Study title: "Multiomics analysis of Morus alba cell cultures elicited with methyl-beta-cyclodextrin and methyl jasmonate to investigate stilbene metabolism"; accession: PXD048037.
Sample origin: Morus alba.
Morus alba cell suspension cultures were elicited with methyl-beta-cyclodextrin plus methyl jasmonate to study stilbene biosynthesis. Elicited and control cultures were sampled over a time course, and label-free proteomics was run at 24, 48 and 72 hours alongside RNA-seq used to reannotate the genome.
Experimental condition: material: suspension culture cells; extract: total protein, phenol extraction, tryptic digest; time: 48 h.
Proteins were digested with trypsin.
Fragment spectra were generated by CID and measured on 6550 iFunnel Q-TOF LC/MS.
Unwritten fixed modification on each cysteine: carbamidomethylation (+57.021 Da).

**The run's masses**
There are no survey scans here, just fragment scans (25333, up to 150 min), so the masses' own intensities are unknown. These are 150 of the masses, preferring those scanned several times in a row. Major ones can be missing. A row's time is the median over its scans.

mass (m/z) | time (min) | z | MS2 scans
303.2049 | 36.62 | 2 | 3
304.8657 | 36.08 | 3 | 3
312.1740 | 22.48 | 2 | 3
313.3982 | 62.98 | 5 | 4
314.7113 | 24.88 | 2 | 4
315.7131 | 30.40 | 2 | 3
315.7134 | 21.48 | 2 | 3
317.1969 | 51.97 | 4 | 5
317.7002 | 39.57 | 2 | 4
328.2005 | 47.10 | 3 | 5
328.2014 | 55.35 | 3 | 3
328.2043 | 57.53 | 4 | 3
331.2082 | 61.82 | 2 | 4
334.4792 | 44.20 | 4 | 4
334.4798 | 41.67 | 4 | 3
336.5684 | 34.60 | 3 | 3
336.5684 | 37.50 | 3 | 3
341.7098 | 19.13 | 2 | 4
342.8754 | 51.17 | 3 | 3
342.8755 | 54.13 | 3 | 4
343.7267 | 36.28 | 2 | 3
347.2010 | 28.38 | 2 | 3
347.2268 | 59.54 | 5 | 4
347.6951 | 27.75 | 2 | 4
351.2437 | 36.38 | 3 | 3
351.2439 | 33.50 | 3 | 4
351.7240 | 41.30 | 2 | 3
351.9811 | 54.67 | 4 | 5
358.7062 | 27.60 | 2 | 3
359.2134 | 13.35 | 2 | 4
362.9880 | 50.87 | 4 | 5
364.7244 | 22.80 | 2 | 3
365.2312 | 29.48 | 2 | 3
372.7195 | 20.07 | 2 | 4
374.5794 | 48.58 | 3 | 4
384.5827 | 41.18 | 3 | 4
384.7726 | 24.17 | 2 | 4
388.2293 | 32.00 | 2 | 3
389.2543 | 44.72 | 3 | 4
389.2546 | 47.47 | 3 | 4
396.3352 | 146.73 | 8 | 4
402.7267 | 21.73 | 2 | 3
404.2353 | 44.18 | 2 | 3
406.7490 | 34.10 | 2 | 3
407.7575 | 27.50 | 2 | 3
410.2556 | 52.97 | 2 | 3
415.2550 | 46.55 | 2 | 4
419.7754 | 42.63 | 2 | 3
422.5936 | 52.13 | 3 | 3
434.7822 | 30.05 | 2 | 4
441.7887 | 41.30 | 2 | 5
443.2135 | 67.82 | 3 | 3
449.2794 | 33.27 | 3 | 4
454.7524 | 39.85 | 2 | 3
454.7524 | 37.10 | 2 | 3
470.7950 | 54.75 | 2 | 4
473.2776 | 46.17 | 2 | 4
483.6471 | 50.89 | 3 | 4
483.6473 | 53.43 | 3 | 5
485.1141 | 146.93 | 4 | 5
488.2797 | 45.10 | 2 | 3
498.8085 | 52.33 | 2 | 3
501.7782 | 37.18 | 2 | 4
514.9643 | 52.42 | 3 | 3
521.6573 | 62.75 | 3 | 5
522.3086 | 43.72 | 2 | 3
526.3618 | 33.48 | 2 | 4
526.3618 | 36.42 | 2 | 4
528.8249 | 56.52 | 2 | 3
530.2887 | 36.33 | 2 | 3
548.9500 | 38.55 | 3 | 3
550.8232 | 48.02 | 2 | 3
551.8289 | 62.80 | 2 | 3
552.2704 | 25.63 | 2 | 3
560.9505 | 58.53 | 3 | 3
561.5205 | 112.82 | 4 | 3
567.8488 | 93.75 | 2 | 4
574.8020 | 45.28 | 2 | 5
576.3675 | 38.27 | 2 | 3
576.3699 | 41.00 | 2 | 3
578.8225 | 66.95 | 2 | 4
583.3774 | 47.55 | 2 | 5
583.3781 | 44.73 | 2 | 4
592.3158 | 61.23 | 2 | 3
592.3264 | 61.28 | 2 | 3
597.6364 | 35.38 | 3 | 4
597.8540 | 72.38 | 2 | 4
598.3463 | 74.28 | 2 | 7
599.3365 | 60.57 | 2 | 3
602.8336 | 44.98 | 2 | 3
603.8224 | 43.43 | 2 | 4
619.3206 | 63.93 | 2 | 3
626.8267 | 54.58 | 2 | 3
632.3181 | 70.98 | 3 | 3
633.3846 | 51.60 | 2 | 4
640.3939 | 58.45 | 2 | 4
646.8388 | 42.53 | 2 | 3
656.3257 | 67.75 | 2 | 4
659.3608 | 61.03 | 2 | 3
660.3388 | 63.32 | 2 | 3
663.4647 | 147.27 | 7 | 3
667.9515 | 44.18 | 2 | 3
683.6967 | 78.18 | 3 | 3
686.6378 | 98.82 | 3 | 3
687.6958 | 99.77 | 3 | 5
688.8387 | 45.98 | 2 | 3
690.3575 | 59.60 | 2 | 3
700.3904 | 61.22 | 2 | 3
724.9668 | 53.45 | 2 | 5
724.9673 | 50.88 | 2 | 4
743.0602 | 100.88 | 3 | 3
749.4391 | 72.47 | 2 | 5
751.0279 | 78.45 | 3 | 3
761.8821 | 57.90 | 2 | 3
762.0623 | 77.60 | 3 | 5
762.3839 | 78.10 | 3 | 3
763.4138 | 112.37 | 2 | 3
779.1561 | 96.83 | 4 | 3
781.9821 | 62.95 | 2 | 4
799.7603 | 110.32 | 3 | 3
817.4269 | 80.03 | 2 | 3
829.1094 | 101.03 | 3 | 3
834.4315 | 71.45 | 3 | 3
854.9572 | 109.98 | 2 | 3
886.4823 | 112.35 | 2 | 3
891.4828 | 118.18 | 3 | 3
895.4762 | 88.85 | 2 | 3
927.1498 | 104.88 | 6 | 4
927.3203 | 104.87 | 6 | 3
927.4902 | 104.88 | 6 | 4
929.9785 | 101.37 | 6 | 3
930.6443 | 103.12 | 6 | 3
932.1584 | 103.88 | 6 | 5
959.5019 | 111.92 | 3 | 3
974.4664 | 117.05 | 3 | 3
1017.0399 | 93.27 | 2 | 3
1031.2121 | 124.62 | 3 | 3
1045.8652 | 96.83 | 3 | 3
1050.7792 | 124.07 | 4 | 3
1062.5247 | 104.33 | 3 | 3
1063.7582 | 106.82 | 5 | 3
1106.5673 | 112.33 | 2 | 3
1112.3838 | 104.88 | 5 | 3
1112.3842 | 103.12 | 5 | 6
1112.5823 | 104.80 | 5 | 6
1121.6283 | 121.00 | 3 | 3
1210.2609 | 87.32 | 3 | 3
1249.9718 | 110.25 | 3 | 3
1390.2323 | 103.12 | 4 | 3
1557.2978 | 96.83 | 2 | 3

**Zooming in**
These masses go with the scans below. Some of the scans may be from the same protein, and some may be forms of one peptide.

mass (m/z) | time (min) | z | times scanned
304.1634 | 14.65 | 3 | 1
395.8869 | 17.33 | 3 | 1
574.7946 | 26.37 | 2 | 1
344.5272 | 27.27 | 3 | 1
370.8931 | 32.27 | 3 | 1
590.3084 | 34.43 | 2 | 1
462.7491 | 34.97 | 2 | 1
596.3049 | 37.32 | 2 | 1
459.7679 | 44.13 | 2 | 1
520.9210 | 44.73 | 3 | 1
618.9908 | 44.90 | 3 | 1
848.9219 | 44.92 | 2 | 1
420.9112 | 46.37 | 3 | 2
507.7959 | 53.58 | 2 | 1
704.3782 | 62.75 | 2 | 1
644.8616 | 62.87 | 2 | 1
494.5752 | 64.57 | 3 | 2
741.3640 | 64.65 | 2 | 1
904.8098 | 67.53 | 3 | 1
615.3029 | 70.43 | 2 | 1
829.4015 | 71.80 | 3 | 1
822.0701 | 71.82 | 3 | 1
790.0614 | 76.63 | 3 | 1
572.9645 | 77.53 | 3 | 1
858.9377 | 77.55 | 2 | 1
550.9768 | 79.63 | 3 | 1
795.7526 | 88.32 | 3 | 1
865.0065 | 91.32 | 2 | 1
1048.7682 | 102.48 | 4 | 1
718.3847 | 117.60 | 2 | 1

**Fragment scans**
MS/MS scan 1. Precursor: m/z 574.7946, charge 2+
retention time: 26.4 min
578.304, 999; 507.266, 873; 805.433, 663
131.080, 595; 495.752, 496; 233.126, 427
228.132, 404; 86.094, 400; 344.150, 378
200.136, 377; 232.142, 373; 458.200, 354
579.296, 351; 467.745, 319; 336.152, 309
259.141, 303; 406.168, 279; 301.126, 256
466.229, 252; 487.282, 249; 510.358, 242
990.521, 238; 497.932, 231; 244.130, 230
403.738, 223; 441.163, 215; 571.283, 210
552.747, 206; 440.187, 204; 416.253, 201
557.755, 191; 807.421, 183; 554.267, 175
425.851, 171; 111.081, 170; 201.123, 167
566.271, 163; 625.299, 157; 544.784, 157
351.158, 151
Marked peaks: y_2 232.142, y_4 507.266, y_5 578.304, y_7 805.433, y_9 990.521, y_9 2+ 495.752, b_4 344.150, b_5 458.200, b_6 571.283, b_5-H2O 440.187, b_7-NH3 625.299, a_2 131.080, parent-NH3 2+ 566.271, imm. L/I 86.094
Peptide matches:
1) SAGQNIAFQGR [confident]
Source protein: aspartate-semialdehyde dehydrogenase (L484_005522, W9R0S2, Morus notabilis)

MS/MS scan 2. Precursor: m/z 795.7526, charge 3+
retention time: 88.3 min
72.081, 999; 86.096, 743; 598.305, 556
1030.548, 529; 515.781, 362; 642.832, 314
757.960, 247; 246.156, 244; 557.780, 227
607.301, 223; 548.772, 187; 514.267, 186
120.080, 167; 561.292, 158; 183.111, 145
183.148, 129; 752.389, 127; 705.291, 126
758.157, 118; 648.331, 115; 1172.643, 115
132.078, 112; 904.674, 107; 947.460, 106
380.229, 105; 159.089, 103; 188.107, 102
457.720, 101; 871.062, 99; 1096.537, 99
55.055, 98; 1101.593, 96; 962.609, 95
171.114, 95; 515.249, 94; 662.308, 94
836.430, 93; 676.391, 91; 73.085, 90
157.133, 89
Marked peaks: y_6 648.331, y_10 1030.548, y_10 2+ 515.781, y_11 1101.593, y_12 1172.643, b_10-H2O 1096.537, internal VA 171.114, imm. V 72.081, imm. L/I 86.096, imm. W 159.089, imm. V isotope 73.085
Peptide matches:
1) WTVQQAAELSVAAPTIAASLDSR [possible]
Source protein: 6-phosphogluconate dehydrogenase, decarboxylating (L484_009662, W9RDY0, Morus notabilis), if the peptide is right

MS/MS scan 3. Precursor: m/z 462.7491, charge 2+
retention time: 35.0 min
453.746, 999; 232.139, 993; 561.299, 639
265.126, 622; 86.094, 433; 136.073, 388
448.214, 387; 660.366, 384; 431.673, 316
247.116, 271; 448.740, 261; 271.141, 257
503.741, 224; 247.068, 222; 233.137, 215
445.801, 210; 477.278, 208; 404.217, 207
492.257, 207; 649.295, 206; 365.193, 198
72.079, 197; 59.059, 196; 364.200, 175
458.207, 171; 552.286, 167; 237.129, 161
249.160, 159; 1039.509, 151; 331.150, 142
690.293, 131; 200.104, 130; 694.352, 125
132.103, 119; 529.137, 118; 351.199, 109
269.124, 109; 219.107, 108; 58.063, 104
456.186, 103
Marked peaks: y_2 232.139, y_4 448.214, y_5 561.299, y_6 660.366, b_2 265.126, b_3 364.200, b_4 477.278, b_2-H2O 247.116, parent-H2O 2+ 453.746, imm. V 72.079, imm. L/I 86.094
Peptide matches:
1) (fo)-VHVLTDGR [probable]
Source protein: 2,3-bisphosphoglycerate-independent phosphoglycerate mutase (L484_022764, W9SCE4, Morus notabilis)

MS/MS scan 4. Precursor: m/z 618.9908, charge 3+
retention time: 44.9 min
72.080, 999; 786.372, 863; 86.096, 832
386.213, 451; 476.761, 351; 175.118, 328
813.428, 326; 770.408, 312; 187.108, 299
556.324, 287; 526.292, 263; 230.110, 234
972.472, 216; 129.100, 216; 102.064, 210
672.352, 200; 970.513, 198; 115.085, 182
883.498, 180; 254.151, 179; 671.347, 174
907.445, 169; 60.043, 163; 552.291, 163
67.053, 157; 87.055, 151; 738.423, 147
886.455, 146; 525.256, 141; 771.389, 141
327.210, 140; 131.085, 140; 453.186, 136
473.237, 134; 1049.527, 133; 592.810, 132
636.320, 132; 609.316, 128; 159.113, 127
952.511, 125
Marked peaks: y_2 230.110, y_3 386.213, y_5 556.324, y_6 671.347, y_7 786.372, y_9 972.472, b_5 473.237, b_8 770.408, b_9 883.498, b_10 970.513, b_12 2+ 592.810, b_16 2+ 813.428, b_10-H2O 952.511, b_10-H2O 2+ 476.761, b_11-H2O 2+ 526.292, internal SV-CO 159.113, internal SV 187.108, imm. S 60.043, imm. V 72.080, imm. L/I 86.096, imm. N 87.055
Peptide matches:
1) TGGEKPVTISVDDGIRPN [confident]
Source protein: acetyl-CoA C-acyltransferase (L484_017921, W9RJR4, Morus notabilis)

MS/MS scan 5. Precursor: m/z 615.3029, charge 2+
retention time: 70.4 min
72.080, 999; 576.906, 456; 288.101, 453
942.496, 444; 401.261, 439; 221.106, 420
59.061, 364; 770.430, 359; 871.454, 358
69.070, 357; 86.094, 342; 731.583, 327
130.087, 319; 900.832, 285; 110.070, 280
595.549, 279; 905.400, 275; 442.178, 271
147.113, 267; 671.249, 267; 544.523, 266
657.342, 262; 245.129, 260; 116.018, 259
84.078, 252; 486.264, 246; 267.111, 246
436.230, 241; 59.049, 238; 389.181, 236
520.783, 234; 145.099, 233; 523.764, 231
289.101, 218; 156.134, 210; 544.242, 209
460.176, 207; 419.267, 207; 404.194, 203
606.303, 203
Marked peaks: y_1 147.113, y_5 657.342, y_6 770.430, y_7 871.454, y_8 942.496, b_2 288.101, y_1-NH3 130.087, y_3-H2O 389.181, b_4-H2O 442.178, parent-H2O 2+ 606.303, imm. V 72.080, imm. L/I 86.094, imm. H 110.070
Peptide matches:
1) (fo)-CVATLLHEMK [possible]
Source protein: acetyl-CoA C-acyltransferase (L484_017921, W9RJR4, Morus notabilis), if the peptide is right

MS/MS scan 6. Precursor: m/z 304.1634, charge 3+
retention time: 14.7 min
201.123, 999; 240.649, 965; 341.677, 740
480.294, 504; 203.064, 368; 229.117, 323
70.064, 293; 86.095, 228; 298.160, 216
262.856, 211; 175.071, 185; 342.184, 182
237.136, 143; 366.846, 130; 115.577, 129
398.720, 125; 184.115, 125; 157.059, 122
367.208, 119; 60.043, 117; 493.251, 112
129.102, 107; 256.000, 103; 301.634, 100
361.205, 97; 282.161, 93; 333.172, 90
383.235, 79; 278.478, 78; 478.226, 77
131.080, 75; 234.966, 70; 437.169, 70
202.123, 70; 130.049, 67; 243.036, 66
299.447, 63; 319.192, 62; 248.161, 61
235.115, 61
Marked peaks: y_3 383.235, y_4 480.294, y_4 2+ 240.649, y_5 2+ 298.160, y_6 2+ 341.677, b_2 229.117, y_1-H2O 129.102, y_6-NH3 2+ 333.172, a_2 201.123, internal SD-CO 175.071, internal SD 203.064, imm. S 60.043, imm. P 70.064, imm. L/I 86.095
Peptide matches:
1) DLSDPHVK [probable]
Source protein: Cysteine proteinase inhibitor 5 (L484_004273, W9R7F6, Morus notabilis)

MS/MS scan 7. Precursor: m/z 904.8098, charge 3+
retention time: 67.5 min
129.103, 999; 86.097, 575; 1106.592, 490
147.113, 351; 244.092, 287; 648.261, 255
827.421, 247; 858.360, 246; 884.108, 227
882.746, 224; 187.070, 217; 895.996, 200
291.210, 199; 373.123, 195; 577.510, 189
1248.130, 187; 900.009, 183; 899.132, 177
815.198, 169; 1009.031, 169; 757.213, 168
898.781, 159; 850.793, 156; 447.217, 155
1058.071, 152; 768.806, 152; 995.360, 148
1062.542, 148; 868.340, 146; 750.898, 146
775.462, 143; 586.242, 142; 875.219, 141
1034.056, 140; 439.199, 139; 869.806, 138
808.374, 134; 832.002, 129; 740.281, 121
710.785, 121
Marked peaks: y_1 147.113, y_14 2+ 750.898, y_20 2+ 1058.071, y_21 2+ 1106.592, b_2 187.070, b_3 244.092, b_16 2+ 827.421, b_24 2+ 1248.130, y_1-H2O 129.103, parent-NH3 3+ 899.132, imm. L/I 86.097
Peptide matches:
1) (fo)-TGGEKPVTISVDDGIRPNTTLSDLAK [unlikely]
2) T(fo)GGEKPVTISVDDGIRPNTTLSDLAK [unlikely]
Source protein: acetyl-CoA C-acyltransferase (L484_017921, W9RJR4, Morus notabilis), if the peptide is right

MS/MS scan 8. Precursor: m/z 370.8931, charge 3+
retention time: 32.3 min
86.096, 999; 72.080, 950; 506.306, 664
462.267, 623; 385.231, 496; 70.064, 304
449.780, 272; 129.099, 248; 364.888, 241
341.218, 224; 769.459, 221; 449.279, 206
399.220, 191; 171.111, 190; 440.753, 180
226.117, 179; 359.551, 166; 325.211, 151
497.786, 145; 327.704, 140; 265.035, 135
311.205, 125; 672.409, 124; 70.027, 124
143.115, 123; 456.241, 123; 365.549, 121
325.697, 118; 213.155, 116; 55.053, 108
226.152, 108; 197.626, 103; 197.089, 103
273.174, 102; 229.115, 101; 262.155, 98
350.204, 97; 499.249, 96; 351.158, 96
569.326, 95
Marked peaks: y_2 262.155, y_4 462.267, y_6 672.409, y_7 769.459, y_7 2+ 385.231, y_8 2+ 449.279, y_9 2+ 506.306, b_6 2+ 325.211, y_6-H2O 2+ 327.704, y_9-NH3 2+ 497.786, b_2-NH3 197.089, parent-H2O 3+ 364.888, imm. P 70.064, imm. V 72.080, imm. L/I 86.096
Peptide matches:
1) VNKPPLSLSR [confident]
Source protein: 60S ribosomal protein L18-2 (L484_001132, W9RVZ7, Morus notabilis)

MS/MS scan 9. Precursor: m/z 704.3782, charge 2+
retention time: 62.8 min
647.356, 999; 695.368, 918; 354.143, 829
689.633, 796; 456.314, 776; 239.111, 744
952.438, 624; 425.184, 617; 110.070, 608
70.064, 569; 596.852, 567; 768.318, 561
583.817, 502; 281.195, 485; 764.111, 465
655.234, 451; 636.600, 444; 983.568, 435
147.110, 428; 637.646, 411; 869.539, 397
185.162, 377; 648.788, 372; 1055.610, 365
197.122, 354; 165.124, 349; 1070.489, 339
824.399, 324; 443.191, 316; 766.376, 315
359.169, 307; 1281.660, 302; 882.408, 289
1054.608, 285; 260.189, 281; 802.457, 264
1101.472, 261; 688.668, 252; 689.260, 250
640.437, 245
Marked peaks: y_4 456.314, y_6 640.437, y_9 983.568, y_10 1054.608, b_3 354.143, b_4 425.184, b_6 655.234, b_7 768.318, b_9 952.438, parent-H2O 2+ 695.368, imm. P 70.064, imm. H 110.070, y_10 isotope 1055.610
Peptide matches:
1) DTHADDLLAPVLK [probable]
Source protein: acetyl-CoA C-acyltransferase (L484_017921, W9RJR4, Morus notabilis)

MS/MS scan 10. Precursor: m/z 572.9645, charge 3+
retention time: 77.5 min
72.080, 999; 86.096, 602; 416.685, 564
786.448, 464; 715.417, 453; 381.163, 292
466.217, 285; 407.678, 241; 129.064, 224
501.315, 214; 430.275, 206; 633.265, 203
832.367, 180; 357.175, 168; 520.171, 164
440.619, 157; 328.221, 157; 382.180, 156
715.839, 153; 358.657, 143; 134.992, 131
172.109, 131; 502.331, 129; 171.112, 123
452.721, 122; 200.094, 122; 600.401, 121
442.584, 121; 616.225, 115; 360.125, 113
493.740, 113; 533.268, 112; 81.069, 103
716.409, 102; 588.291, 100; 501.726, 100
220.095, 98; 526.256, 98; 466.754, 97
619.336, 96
Marked peaks: y_4 430.275, y_5 501.315, y_7 715.417, y_8 786.448, b_6 633.265, b_8 832.367, internal GL 171.112, internal AVAD 357.175, imm. V 72.080, imm. L/I 86.096
Peptide matches:
1) QCSSGLQAVADVAAAIR [probable]
Source protein: acetyl-CoA C-acyltransferase (L484_017921, W9RJR4, Morus notabilis)

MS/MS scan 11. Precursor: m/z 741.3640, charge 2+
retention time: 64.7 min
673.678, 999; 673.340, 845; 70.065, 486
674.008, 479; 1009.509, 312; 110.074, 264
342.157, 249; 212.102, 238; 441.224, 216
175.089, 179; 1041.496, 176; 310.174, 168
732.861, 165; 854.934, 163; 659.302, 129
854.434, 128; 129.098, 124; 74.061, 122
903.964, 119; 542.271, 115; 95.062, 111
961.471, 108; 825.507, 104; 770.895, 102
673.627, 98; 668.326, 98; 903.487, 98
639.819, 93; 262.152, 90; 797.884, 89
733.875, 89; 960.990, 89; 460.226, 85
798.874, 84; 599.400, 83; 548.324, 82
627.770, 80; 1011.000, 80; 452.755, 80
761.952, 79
Marked peaks: y_4 460.226, y_8 1041.496, b_3 342.157, b_4 441.224, b_5 542.271, imm. T 74.061
Peptide matches:
1) FGHVTFFWNGNR [probable]
Source protein: 2,3-bisphosphoglycerate-independent phosphoglycerate mutase (L484_022764, W9SCE4, Morus notabilis)

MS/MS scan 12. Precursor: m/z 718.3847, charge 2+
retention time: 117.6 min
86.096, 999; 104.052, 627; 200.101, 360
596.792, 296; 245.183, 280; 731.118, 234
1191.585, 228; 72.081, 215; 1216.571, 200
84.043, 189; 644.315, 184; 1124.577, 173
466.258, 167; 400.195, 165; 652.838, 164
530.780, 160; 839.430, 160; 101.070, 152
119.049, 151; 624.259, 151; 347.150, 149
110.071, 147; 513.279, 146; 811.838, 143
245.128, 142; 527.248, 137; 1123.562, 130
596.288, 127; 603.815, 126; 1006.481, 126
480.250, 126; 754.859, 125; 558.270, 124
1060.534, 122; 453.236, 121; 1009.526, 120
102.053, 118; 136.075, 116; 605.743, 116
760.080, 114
Marked peaks: y_2 245.183, y_4 527.248, y_7 839.430, y_9 1009.526, y_10 1123.562, b_3 200.101, b_11 1060.534, b_12 1191.585, b_6-H2O 480.250, a_2 101.070, internal ML 245.128, imm. V 72.081, imm. Q-NH3 84.043, imm. L/I 86.096, imm. M 104.052
Peptide matches:
1) GAALNAVQIAEMLL with a sodium ion in place of a proton (+21.982 Da); the site is not settled [probable]
Source protein: aspartate-semialdehyde dehydrogenase (L484_005522, W9R0S2, Morus notabilis)

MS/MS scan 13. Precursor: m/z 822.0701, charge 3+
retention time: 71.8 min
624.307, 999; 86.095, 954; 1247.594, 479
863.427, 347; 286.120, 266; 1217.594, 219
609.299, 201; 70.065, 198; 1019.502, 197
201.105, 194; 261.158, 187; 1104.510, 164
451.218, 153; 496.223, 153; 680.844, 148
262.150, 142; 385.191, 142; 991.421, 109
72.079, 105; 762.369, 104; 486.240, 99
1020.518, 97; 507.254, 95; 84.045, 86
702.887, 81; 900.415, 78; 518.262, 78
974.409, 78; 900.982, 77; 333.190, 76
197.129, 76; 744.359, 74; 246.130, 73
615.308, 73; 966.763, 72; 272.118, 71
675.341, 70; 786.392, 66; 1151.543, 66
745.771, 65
Marked peaks: y_2 262.150, y_3 333.190, y_6 675.341, y_7 762.369, y_8 863.427, y_10 1019.502, y_12 1247.594, y_12 2+ 624.307, y_13 2+ 680.844, b_2 261.158, b_4 518.262, b_8 991.421, b_9 1104.510, b_10 1217.594, y_7-H2O 744.359, y_12-H2O 2+ 615.308, b_8-NH3 974.409, internal PMG 286.120, internal PMGV 385.191, internal PMGVT 486.240, imm. P 70.065, imm. V 72.079, imm. E-H2O 84.045, imm. L/I 86.095
Peptide matches:
1) IFEQAQNCLLPMGVTSENVASR [confident]
Source protein: acetyl-CoA C-acyltransferase (L484_017921, W9RJR4, Morus notabilis)

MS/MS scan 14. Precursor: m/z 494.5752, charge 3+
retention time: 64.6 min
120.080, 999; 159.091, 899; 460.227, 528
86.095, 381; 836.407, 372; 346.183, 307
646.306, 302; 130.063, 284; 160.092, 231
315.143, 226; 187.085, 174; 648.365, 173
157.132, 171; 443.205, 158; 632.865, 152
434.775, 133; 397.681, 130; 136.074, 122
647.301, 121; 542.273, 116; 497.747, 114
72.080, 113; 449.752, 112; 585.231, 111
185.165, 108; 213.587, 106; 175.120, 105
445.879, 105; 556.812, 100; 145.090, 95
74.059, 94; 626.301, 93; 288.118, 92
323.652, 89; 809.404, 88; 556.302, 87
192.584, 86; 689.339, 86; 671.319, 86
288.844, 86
Marked peaks: y_1 175.120, y_3 346.183, y_4 460.227, y_5 646.306, y_5 2+ 323.652, b_5 542.273, b_6 689.339, b_7 836.407, y_4-NH3 443.205, y_5-NH3 2+ 315.143, b_2-H2O 187.085, imm. V 72.080, imm. T 74.059, imm. F 120.080, imm. W 159.091, imm. W isotope 160.092
Peptide matches:
1) FGHVTFFWNGNR [confident]
Source protein: 2,3-bisphosphoglycerate-independent phosphoglycerate mutase (L484_022764, W9SCE4, Morus notabilis)

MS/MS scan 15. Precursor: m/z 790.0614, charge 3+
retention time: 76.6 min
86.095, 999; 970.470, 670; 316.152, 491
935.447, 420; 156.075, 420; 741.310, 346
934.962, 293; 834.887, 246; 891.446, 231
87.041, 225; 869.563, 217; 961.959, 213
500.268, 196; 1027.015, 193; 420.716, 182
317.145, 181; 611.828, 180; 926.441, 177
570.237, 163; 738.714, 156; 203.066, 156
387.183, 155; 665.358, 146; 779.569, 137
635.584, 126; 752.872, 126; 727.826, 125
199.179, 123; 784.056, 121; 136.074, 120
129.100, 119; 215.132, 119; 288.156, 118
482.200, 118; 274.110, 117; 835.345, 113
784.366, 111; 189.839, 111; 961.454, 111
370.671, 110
Marked peaks: no ion series assigned
Peptide matches: none found

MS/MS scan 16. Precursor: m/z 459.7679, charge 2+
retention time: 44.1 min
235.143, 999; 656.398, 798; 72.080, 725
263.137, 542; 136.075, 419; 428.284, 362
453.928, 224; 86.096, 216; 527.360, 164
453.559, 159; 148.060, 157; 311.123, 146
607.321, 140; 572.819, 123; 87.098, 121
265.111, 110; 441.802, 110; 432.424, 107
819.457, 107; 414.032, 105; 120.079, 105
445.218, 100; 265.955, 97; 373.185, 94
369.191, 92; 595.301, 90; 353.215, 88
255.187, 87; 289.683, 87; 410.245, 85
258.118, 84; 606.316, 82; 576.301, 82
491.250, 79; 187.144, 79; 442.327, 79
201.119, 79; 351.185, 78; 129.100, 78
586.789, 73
Marked peaks: y_4 428.284, y_5 527.360, y_6 656.398, y_7 819.457, b_2 263.137, b_4 491.250, y_1-H2O 129.100, a_2 235.143, imm. V 72.080, imm. L/I 86.096, imm. Y 136.075
Peptide matches:
1) VYEVPALK [confident]
Source protein: a variant or close relative of 60S ribosomal protein L18-2 (L484_001132, W9RVZ7, Morus notabilis)

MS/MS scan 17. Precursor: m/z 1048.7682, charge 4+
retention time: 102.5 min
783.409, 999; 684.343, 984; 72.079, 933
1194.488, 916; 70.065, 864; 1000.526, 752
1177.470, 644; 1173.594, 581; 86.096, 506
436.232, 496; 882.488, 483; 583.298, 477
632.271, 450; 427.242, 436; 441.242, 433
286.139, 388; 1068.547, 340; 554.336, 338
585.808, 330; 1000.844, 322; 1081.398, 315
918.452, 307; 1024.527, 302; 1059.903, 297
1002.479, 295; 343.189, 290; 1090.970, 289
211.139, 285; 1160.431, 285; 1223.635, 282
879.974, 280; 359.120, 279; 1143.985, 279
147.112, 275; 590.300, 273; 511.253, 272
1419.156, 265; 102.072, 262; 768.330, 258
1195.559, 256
Marked peaks: y_3 436.232, y_4 583.298, y_5 684.343, y_6 783.409, y_7 882.488, y_9 1068.547, y_22 2+ 1173.594, b_9 1081.398, b_10 1194.488, b_21 2+ 1195.559, b_10-NH3 1177.470, internal DAV 286.139, internal DEN 359.120, internal PPFVI 554.336, imm. P 70.065, imm. V 72.079, imm. L/I 86.096
Peptide matches:
1) EETNSNDQYLPPFVIVDENGKPVGPIVDGDAVVTFNFR [probable]
Source protein: 2,3-bisphosphoglycerate-independent phosphoglycerate mutase (L484_022764, W9SCE4, Morus notabilis)

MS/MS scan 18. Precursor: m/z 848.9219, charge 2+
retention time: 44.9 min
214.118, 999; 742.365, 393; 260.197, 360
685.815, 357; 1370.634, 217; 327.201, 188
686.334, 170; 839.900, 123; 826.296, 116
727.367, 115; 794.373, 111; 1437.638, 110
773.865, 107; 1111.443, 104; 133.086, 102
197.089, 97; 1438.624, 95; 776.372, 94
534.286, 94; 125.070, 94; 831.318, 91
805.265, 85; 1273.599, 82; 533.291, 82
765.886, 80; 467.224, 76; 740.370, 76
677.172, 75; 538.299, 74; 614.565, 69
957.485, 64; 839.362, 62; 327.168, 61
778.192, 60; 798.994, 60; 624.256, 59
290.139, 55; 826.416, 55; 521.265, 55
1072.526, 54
Marked peaks: y_2 260.197, y_5 533.291, y_7 727.367, y_9 957.485, y_10 1072.526, y_12 1273.599, y_13 1370.634, y_13 2+ 685.815, y_14 2+ 742.365, b_2 214.118, b_3 327.201, b_5 538.299, b_7 740.370, b_14 1437.638, b_2-NH3 197.089, b_5-NH3 521.265, parent-H2O 2+ 839.900
Peptide matches:
1) VNLPNSDMVGHTGDIK [confident]
Source protein: 2,3-bisphosphoglycerate-independent phosphoglycerate mutase (L484_022764, W9SCE4, Morus notabilis)

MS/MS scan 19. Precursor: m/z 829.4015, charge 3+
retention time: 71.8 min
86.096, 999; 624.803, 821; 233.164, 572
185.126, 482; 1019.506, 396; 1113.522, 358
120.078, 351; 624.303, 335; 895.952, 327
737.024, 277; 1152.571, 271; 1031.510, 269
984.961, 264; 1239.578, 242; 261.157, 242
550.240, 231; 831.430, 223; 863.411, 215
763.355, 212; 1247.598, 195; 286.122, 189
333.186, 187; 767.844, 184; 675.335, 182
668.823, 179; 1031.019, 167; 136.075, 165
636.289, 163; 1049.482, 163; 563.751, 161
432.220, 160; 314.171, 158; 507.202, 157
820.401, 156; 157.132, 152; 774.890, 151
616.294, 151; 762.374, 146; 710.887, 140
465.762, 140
Marked peaks: y_3 333.186, y_6 675.335, y_7 762.374, y_8 863.411, y_8 2+ 432.220, y_10 1019.506, y_12 1247.598, y_12 2+ 624.303, y_20 2+ 1113.522, b_2 261.157, b_10 1239.578, a_2 233.164, internal PMG 286.122, imm. L/I 86.096, imm. F 120.078
Peptide matches:
1) IFEQAQNCLLPMGVTSENVASR with a sodium ion in place of a proton (+21.982 Da) (unlocalised) [possible]
Source protein: acetyl-CoA C-acyltransferase (L484_017921, W9RJR4, Morus notabilis), if the peptide is right

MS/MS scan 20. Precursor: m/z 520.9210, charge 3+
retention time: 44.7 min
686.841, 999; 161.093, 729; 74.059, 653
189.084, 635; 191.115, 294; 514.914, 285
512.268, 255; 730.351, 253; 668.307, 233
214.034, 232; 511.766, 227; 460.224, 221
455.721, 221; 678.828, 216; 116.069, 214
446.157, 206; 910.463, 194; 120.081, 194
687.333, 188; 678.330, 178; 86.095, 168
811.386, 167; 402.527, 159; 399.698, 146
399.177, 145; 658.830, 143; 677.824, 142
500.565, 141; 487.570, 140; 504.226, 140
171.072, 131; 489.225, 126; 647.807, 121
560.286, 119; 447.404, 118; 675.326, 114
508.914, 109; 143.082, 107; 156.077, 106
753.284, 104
Marked peaks: y_5 560.286, y_7 811.386, y_8 910.463, y_9 2+ 512.268, y_12 2+ 686.841, y_13 2+ 730.351, b_2 189.084, b_12 2+ 647.807, y_12-H2O 2+ 677.824, y_12-NH3 2+ 678.330, a_1 74.059, a_2 161.093, parent-H2O 3+ 514.914, imm. L/I 86.095, imm. F 120.081, y_12-NH3 2+ isotope 678.828
Peptide matches:
1) TSGEYLVHNGVHTF [confident]
Source protein: 2,3-bisphosphoglycerate-independent phosphoglycerate mutase (L484_022764, W9SCE4, Morus notabilis)

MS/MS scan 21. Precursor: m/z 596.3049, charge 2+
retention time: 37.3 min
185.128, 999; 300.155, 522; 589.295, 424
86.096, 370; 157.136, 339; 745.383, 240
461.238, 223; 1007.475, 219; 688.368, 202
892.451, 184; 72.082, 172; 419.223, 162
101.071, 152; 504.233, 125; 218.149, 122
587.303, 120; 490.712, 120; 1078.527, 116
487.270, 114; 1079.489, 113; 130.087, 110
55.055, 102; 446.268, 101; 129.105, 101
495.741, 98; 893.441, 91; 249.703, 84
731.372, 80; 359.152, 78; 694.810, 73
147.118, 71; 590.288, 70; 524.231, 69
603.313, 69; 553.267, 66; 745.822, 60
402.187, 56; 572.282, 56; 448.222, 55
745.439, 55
Marked peaks: y_2 218.149, y_5 461.238, y_6 589.295, y_7 688.368, y_8 745.383, y_9 892.451, y_10 1007.475, y_11 1078.527, b_2 185.128, b_3 300.155, b_6 603.313, b_7 731.372, y_1-NH3 130.087, a_2 157.136, parent-H2O 2+ 587.303, imm. V 72.082, imm. L/I 86.096, imm. Q 101.071
Peptide matches:
1) LADFGVQGADAK [confident]
Source protein: monodehydroascorbate reductase (NADH) (L484_013778, W9QI51, Morus notabilis)

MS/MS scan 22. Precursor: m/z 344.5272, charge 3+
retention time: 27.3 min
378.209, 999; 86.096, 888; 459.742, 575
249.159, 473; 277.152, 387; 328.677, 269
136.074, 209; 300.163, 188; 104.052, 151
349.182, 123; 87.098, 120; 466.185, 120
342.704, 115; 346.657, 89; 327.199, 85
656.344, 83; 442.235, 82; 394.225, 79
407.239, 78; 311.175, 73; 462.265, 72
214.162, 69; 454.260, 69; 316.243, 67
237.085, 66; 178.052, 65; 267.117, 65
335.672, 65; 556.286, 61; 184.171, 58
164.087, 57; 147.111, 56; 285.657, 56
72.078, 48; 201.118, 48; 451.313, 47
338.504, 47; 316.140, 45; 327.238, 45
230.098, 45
Marked peaks: y_3 349.182, y_4 462.265, y_5 2+ 300.163, y_6 656.344, y_6 2+ 328.677, y_7 2+ 378.209, y_8 2+ 459.742, b_2 277.152, b_5 2+ 285.657, a_2 249.159, internal VGHL 407.239, imm. L/I 86.096, imm. Y 136.074
Peptide matches:
1) LYVGHLSSR [confident]
Source protein: Serine/arginine-rich splicing factor 4 (L484_017255, W9RFT1, Morus notabilis)

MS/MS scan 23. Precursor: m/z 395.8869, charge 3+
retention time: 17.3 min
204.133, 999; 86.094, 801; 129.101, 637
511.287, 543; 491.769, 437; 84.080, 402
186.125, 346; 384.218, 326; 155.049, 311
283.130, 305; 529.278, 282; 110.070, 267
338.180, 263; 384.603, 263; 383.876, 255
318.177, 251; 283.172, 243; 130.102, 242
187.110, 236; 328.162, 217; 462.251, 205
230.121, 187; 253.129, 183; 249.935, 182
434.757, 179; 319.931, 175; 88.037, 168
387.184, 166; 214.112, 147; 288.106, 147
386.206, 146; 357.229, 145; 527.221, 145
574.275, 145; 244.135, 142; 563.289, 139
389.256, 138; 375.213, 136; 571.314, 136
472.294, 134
Marked peaks: no ion series assigned
Peptide matches: unassigned

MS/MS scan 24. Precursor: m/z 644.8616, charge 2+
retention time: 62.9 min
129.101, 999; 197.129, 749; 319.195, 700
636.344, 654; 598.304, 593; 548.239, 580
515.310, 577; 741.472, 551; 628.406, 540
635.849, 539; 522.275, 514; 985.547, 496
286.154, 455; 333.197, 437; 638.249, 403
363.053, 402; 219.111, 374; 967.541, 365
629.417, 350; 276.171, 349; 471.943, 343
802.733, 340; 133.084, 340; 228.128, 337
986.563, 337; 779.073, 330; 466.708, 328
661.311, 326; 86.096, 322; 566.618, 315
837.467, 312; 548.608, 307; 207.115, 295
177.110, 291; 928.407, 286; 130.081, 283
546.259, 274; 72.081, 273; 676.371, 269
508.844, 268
Marked peaks: y_3 319.195, y_5 515.310, y_6 628.406, y_7 741.472, y_9 985.547, b_4 548.239, b_5 661.311, y_1-H2O 129.101, y_9-H2O 967.541, b_2-H2O 286.154, a_2 276.171, parent-H2O 2+ 635.849, parent-NH3 2+ 636.344, imm. V 72.081, imm. L/I 86.096
Peptide matches:
1) (fo)-FKDEIIPVATK [likely]
2) FK(fo)DEIIPVATK [unlikely]
Source protein: acetyl-CoA C-acyltransferase (L484_017921, W9RJR4, Morus notabilis)

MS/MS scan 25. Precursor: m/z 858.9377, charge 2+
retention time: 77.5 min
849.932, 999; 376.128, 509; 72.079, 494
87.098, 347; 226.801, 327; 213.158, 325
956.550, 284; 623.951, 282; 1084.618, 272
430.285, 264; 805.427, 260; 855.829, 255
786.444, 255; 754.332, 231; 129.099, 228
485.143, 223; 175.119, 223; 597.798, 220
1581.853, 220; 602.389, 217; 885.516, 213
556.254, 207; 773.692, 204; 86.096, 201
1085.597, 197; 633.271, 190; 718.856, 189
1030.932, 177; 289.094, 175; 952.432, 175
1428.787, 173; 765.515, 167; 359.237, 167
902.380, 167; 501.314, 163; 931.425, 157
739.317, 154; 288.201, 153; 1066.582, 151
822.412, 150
Same neutral mass as scan 10, at another charge and at about the same time. The peaks in common include that scan's b_6, y_4, y_5 and y_8.
Marked peaks: y_1 175.119, y_2 288.201, y_3 359.237, y_4 430.285, y_5 501.314, y_8 786.444, y_9 885.516, y_10 956.550, y_11 1084.618, y_15 1428.787, b_2 289.094, b_3 376.128, b_6 633.271, b_9 931.425, y_11-H2O 1066.582, parent-H2O 2+ 849.932, imm. V 72.079, imm. L/I 86.096
Peptide matches:
1) QCSSGLQAVADVAAAIR [confident]
Source protein: acetyl-CoA C-acyltransferase (L484_017921, W9RJR4, Morus notabilis)

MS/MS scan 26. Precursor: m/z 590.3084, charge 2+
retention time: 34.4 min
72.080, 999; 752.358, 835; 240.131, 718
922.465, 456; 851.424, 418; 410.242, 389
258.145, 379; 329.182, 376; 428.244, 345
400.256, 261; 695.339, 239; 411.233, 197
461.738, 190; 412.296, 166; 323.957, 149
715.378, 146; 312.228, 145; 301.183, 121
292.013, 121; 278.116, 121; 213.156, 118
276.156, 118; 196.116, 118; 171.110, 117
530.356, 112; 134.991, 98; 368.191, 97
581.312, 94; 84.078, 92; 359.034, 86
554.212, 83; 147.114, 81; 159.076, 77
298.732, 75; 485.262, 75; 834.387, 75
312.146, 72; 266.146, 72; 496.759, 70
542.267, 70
Marked peaks: y_1 147.114, y_2 276.156, y_6 695.339, y_7 752.358, y_8 851.424, y_9 922.465, y_9 2+ 461.738, b_2 159.076, b_3 258.145, b_4 329.182, b_5 428.244, y_8-NH3 834.387, b_3-H2O 240.131, b_5-H2O 410.242, a_5 400.256, imm. V 72.080
Peptide matches:
1) GTVAVGFSANEK [confident]
Source protein: monodehydroascorbate reductase (NADH) (L484_013778, W9QI51, Morus notabilis)

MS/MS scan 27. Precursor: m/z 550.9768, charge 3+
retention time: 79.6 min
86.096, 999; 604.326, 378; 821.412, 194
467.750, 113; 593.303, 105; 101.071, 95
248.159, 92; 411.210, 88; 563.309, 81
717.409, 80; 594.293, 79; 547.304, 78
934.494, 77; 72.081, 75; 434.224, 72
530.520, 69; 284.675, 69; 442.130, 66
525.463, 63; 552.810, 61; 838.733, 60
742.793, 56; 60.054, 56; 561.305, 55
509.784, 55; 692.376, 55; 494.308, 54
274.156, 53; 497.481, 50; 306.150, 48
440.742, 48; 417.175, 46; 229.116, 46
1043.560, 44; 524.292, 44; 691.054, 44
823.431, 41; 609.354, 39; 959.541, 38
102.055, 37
Marked peaks: y_2 248.159, y_4 434.224, y_5 547.304, y_5 2+ 274.156, y_6 604.326, y_7 717.409, y_9 959.541, b_5 593.303, b_6 692.376, b_7 821.412, b_7 2+ 411.210, b_8 934.494, b_8 2+ 467.750, b_9 2+ 524.292, b_10 2+ 552.810, b_11 2+ 609.354, internal VE 229.116, imm. V 72.081, imm. L/I 86.096, imm. E 102.055
Peptide matches:
1) NHVELVELLGIADTK [confident]
Source protein: serine--tRNA ligase (L484_001167, W9RWJ2, Morus notabilis)

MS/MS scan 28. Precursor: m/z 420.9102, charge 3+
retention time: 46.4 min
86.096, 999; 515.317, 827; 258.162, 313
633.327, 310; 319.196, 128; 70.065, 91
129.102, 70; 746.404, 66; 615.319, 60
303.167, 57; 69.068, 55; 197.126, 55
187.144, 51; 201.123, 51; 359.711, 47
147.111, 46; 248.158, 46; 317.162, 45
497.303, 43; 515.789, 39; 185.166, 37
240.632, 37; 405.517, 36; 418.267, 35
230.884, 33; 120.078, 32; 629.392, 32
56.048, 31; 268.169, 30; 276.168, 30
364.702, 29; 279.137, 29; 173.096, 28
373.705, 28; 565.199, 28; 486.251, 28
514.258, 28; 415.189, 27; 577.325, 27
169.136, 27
Marked peaks: y_1 147.111, y_2 248.158, y_3 319.196, y_4 418.267, y_5 515.317, y_5 2+ 258.162, b_2 276.168, b_5 633.327, b_5 2+ 317.162, b_6 746.404, b_6 2+ 373.705, y_1-H2O 129.102, y_4-NH3 2+ 201.123, y_5-H2O 497.303, b_5-H2O 615.319, b_6-H2O 2+ 364.702, internal PV 197.126, internal KDEI 486.251, imm. P 70.065, imm. L/I 86.096, imm. F 120.078
Peptide matches:
1) FKDEIIPVATK [confident]
Source protein: acetyl-CoA C-acyltransferase (L484_017921, W9RJR4, Morus notabilis)

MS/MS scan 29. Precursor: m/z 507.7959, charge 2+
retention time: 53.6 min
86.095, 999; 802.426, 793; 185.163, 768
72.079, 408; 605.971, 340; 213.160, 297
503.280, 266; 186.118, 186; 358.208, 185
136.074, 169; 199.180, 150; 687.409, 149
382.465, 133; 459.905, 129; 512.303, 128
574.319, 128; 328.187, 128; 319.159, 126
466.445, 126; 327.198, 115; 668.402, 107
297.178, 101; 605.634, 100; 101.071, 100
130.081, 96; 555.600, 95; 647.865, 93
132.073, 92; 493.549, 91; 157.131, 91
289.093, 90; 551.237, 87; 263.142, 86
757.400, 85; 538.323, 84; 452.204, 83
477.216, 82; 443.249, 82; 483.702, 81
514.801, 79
Marked peaks: y_3 319.159, y_5 503.280, y_6 574.319, y_7 687.409, y_8 802.426, b_2 213.160, b_3 328.187, b_5 512.303, a_2 185.163, imm. V 72.079, imm. L/I 86.095
Peptide matches:
1) LVDLALAS(fo)GK [probable]
Source protein: 2,3-bisphosphoglycerate-independent phosphoglycerate mutase (L484_022764, W9SCE4, Morus notabilis)

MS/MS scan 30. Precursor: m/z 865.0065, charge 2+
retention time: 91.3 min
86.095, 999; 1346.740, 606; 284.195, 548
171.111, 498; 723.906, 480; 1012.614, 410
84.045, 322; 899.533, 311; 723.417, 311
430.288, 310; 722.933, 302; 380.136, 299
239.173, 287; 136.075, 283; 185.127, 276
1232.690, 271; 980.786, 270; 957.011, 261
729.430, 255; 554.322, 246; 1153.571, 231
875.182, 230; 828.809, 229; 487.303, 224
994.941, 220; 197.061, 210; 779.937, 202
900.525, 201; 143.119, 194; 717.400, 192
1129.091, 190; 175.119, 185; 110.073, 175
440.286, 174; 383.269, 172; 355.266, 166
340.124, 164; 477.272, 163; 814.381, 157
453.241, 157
Marked peaks: y_1 175.119, y_5 487.303, y_7 729.430, y_9 899.533, y_10 1012.614, y_12 1232.690, y_14 1346.740, y_15 2+ 723.417, y_16 2+ 779.937, b_2 171.111, b_3 284.195, b_4 383.269, b_5 440.286, b_7 554.322, b_8 717.400, a_2 143.119, internal AL 185.127, imm. E-H2O 84.045, imm. L/I 86.095, imm. Y 136.075
Peptide matches:
1) AVIVGGGYIGLELGAALR [confident]
Source protein: monodehydroascorbate reductase (NADH) (L484_013778, W9QI51, Morus notabilis)

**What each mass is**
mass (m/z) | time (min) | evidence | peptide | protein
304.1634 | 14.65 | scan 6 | DLSDPHVK | Cysteine proteinase inhibitor 5 (W9R7F6)
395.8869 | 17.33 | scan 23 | not assigned | -
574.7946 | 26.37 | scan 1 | SAGQNIAFQGR | aspartate-semialdehyde dehydrogenase (W9R0S2)
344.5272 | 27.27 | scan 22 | LYVGHLSSR | Serine/arginine-rich splicing factor 4 (W9RFT1)
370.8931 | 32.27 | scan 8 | VNKPPLSLSR | 60S ribosomal protein L18-2 (W9RVZ7)
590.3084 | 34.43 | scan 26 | GTVAVGFSANEK | monodehydroascorbate reductase (NADH) (W9QI51)
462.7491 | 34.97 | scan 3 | (fo)-VHVLTDGR | 2,3-bisphosphoglycerate-independent phosphoglycerate mutase (W9SCE4)
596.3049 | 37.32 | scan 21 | LADFGVQGADAK | monodehydroascorbate reductase (NADH) (W9QI51)
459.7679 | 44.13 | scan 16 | VYEVPALK | a variant or close relative of 60S ribosomal protein L18-2 (W9RVZ7)
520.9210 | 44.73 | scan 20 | TSGEYLVHNGVHTF | 2,3-bisphosphoglycerate-independent phosphoglycerate mutase (W9SCE4)
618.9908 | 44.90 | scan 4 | TGGEKPVTISVDDGIRPN | acetyl-CoA C-acyltransferase (W9RJR4)
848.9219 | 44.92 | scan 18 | VNLPNSDMVGHTGDIK | 2,3-bisphosphoglycerate-independent phosphoglycerate mutase (W9SCE4)
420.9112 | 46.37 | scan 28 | FKDEIIPVATK | acetyl-CoA C-acyltransferase (W9RJR4)
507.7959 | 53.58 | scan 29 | LVDLALAS(fo)GK | 2,3-bisphosphoglycerate-independent phosphoglycerate mutase (W9SCE4)
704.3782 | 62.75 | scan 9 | DTHADDLLAPVLK | acetyl-CoA C-acyltransferase (W9RJR4)
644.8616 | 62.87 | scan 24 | (fo)-FKDEIIPVATK (site uncertain) | acetyl-CoA C-acyltransferase (W9RJR4)
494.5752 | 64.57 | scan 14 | FGHVTFFWNGNR | 2,3-bisphosphoglycerate-independent phosphoglycerate mutase (W9SCE4)
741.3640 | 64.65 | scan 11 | FGHVTFFWNGNR | 2,3-bisphosphoglycerate-independent phosphoglycerate mutase (W9SCE4)
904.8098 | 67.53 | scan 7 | (fo)-TGGEKPVTISVDDGIRPNTTLSDLAK (only a guess) | acetyl-CoA C-acyltransferase (W9RJR4), if the peptide is right
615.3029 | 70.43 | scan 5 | (fo)-CVATLLHEMK (uncertain) | acetyl-CoA C-acyltransferase (W9RJR4), if the peptide is right
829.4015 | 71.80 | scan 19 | IFEQAQNCLLPMGVTSENVASR and a sodium ion in place of a proton (+21.982 Da), position not fixed by the fragments (only a guess) | acetyl-CoA C-acyltransferase (W9RJR4), if the peptide is right
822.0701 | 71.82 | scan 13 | IFEQAQNCLLPMGVTSENVASR | acetyl-CoA C-acyltransferase (W9RJR4)
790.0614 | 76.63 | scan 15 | not assigned | -
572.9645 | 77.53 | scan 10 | QCSSGLQAVADVAAAIR | acetyl-CoA C-acyltransferase (W9RJR4)
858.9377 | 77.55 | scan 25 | QCSSGLQAVADVAAAIR | acetyl-CoA C-acyltransferase (W9RJR4)
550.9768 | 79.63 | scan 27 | NHVELVELLGIADTK | serine--tRNA ligase (W9RWJ2)
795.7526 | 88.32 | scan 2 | WTVQQAAELSVAAPTIAASLDSR (uncertain) | 6-phosphogluconate dehydrogenase, decarboxylating (W9RDY0), if the peptide is right
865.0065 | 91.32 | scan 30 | AVIVGGGYIGLELGAALR | monodehydroascorbate reductase (NADH) (W9QI51)
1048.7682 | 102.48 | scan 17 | EETNSNDQYLPPFVIVDENGKPVGPIVDGDAVVTFNFR | 2,3-bisphosphoglycerate-independent phosphoglycerate mutase (W9SCE4)
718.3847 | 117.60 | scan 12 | GAALNAVQIAEMLL and a sodium ion in place of a proton (+21.982 Da), position not fixed by the fragments | aspartate-semialdehyde dehydrogenase (W9R0S2)

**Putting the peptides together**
- Scans 1 and 12: 2 peptides of aspartate-semialdehyde dehydrogenase (L484_005522, W9R0S2, Morus notabilis). These scans cover residues 77-87 and 363-376 of its 376 residues.
- Scans 3, 11, 14, 17, 18, 20 and 29: 6 peptides of 2,3-bisphosphoglycerate-independent phosphoglycerate mutase (L484_022764, W9SCE4, Morus notabilis). These scans cover residues 100-109, 163-170, 249-286, 341-354, 362-373 and 424-439 of its 559 residues.
- Scans 4, 9, 10, 13, 24, 25 and 28: 5 peptides of acetyl-CoA C-acyltransferase (L484_017921, W9RJR4, Morus notabilis). These scans cover residues 74-86, 139-155, 187-208, 236-246 and 252-269 of its 464 residues. Scans 5, 7 and 19 may belong here too.
- Scans 8 and 16: 2 peptides of 60S ribosomal protein L18-2 (L484_001132, W9RVZ7, Morus notabilis) or of its close relatives.
- Scans 21, 26 and 30: 3 peptides of monodehydroascorbate reductase (NADH) (L484_013778, W9QI51, Morus notabilis). These scans cover residues 129-140, 166-183 and 225-236 of its 462 residues.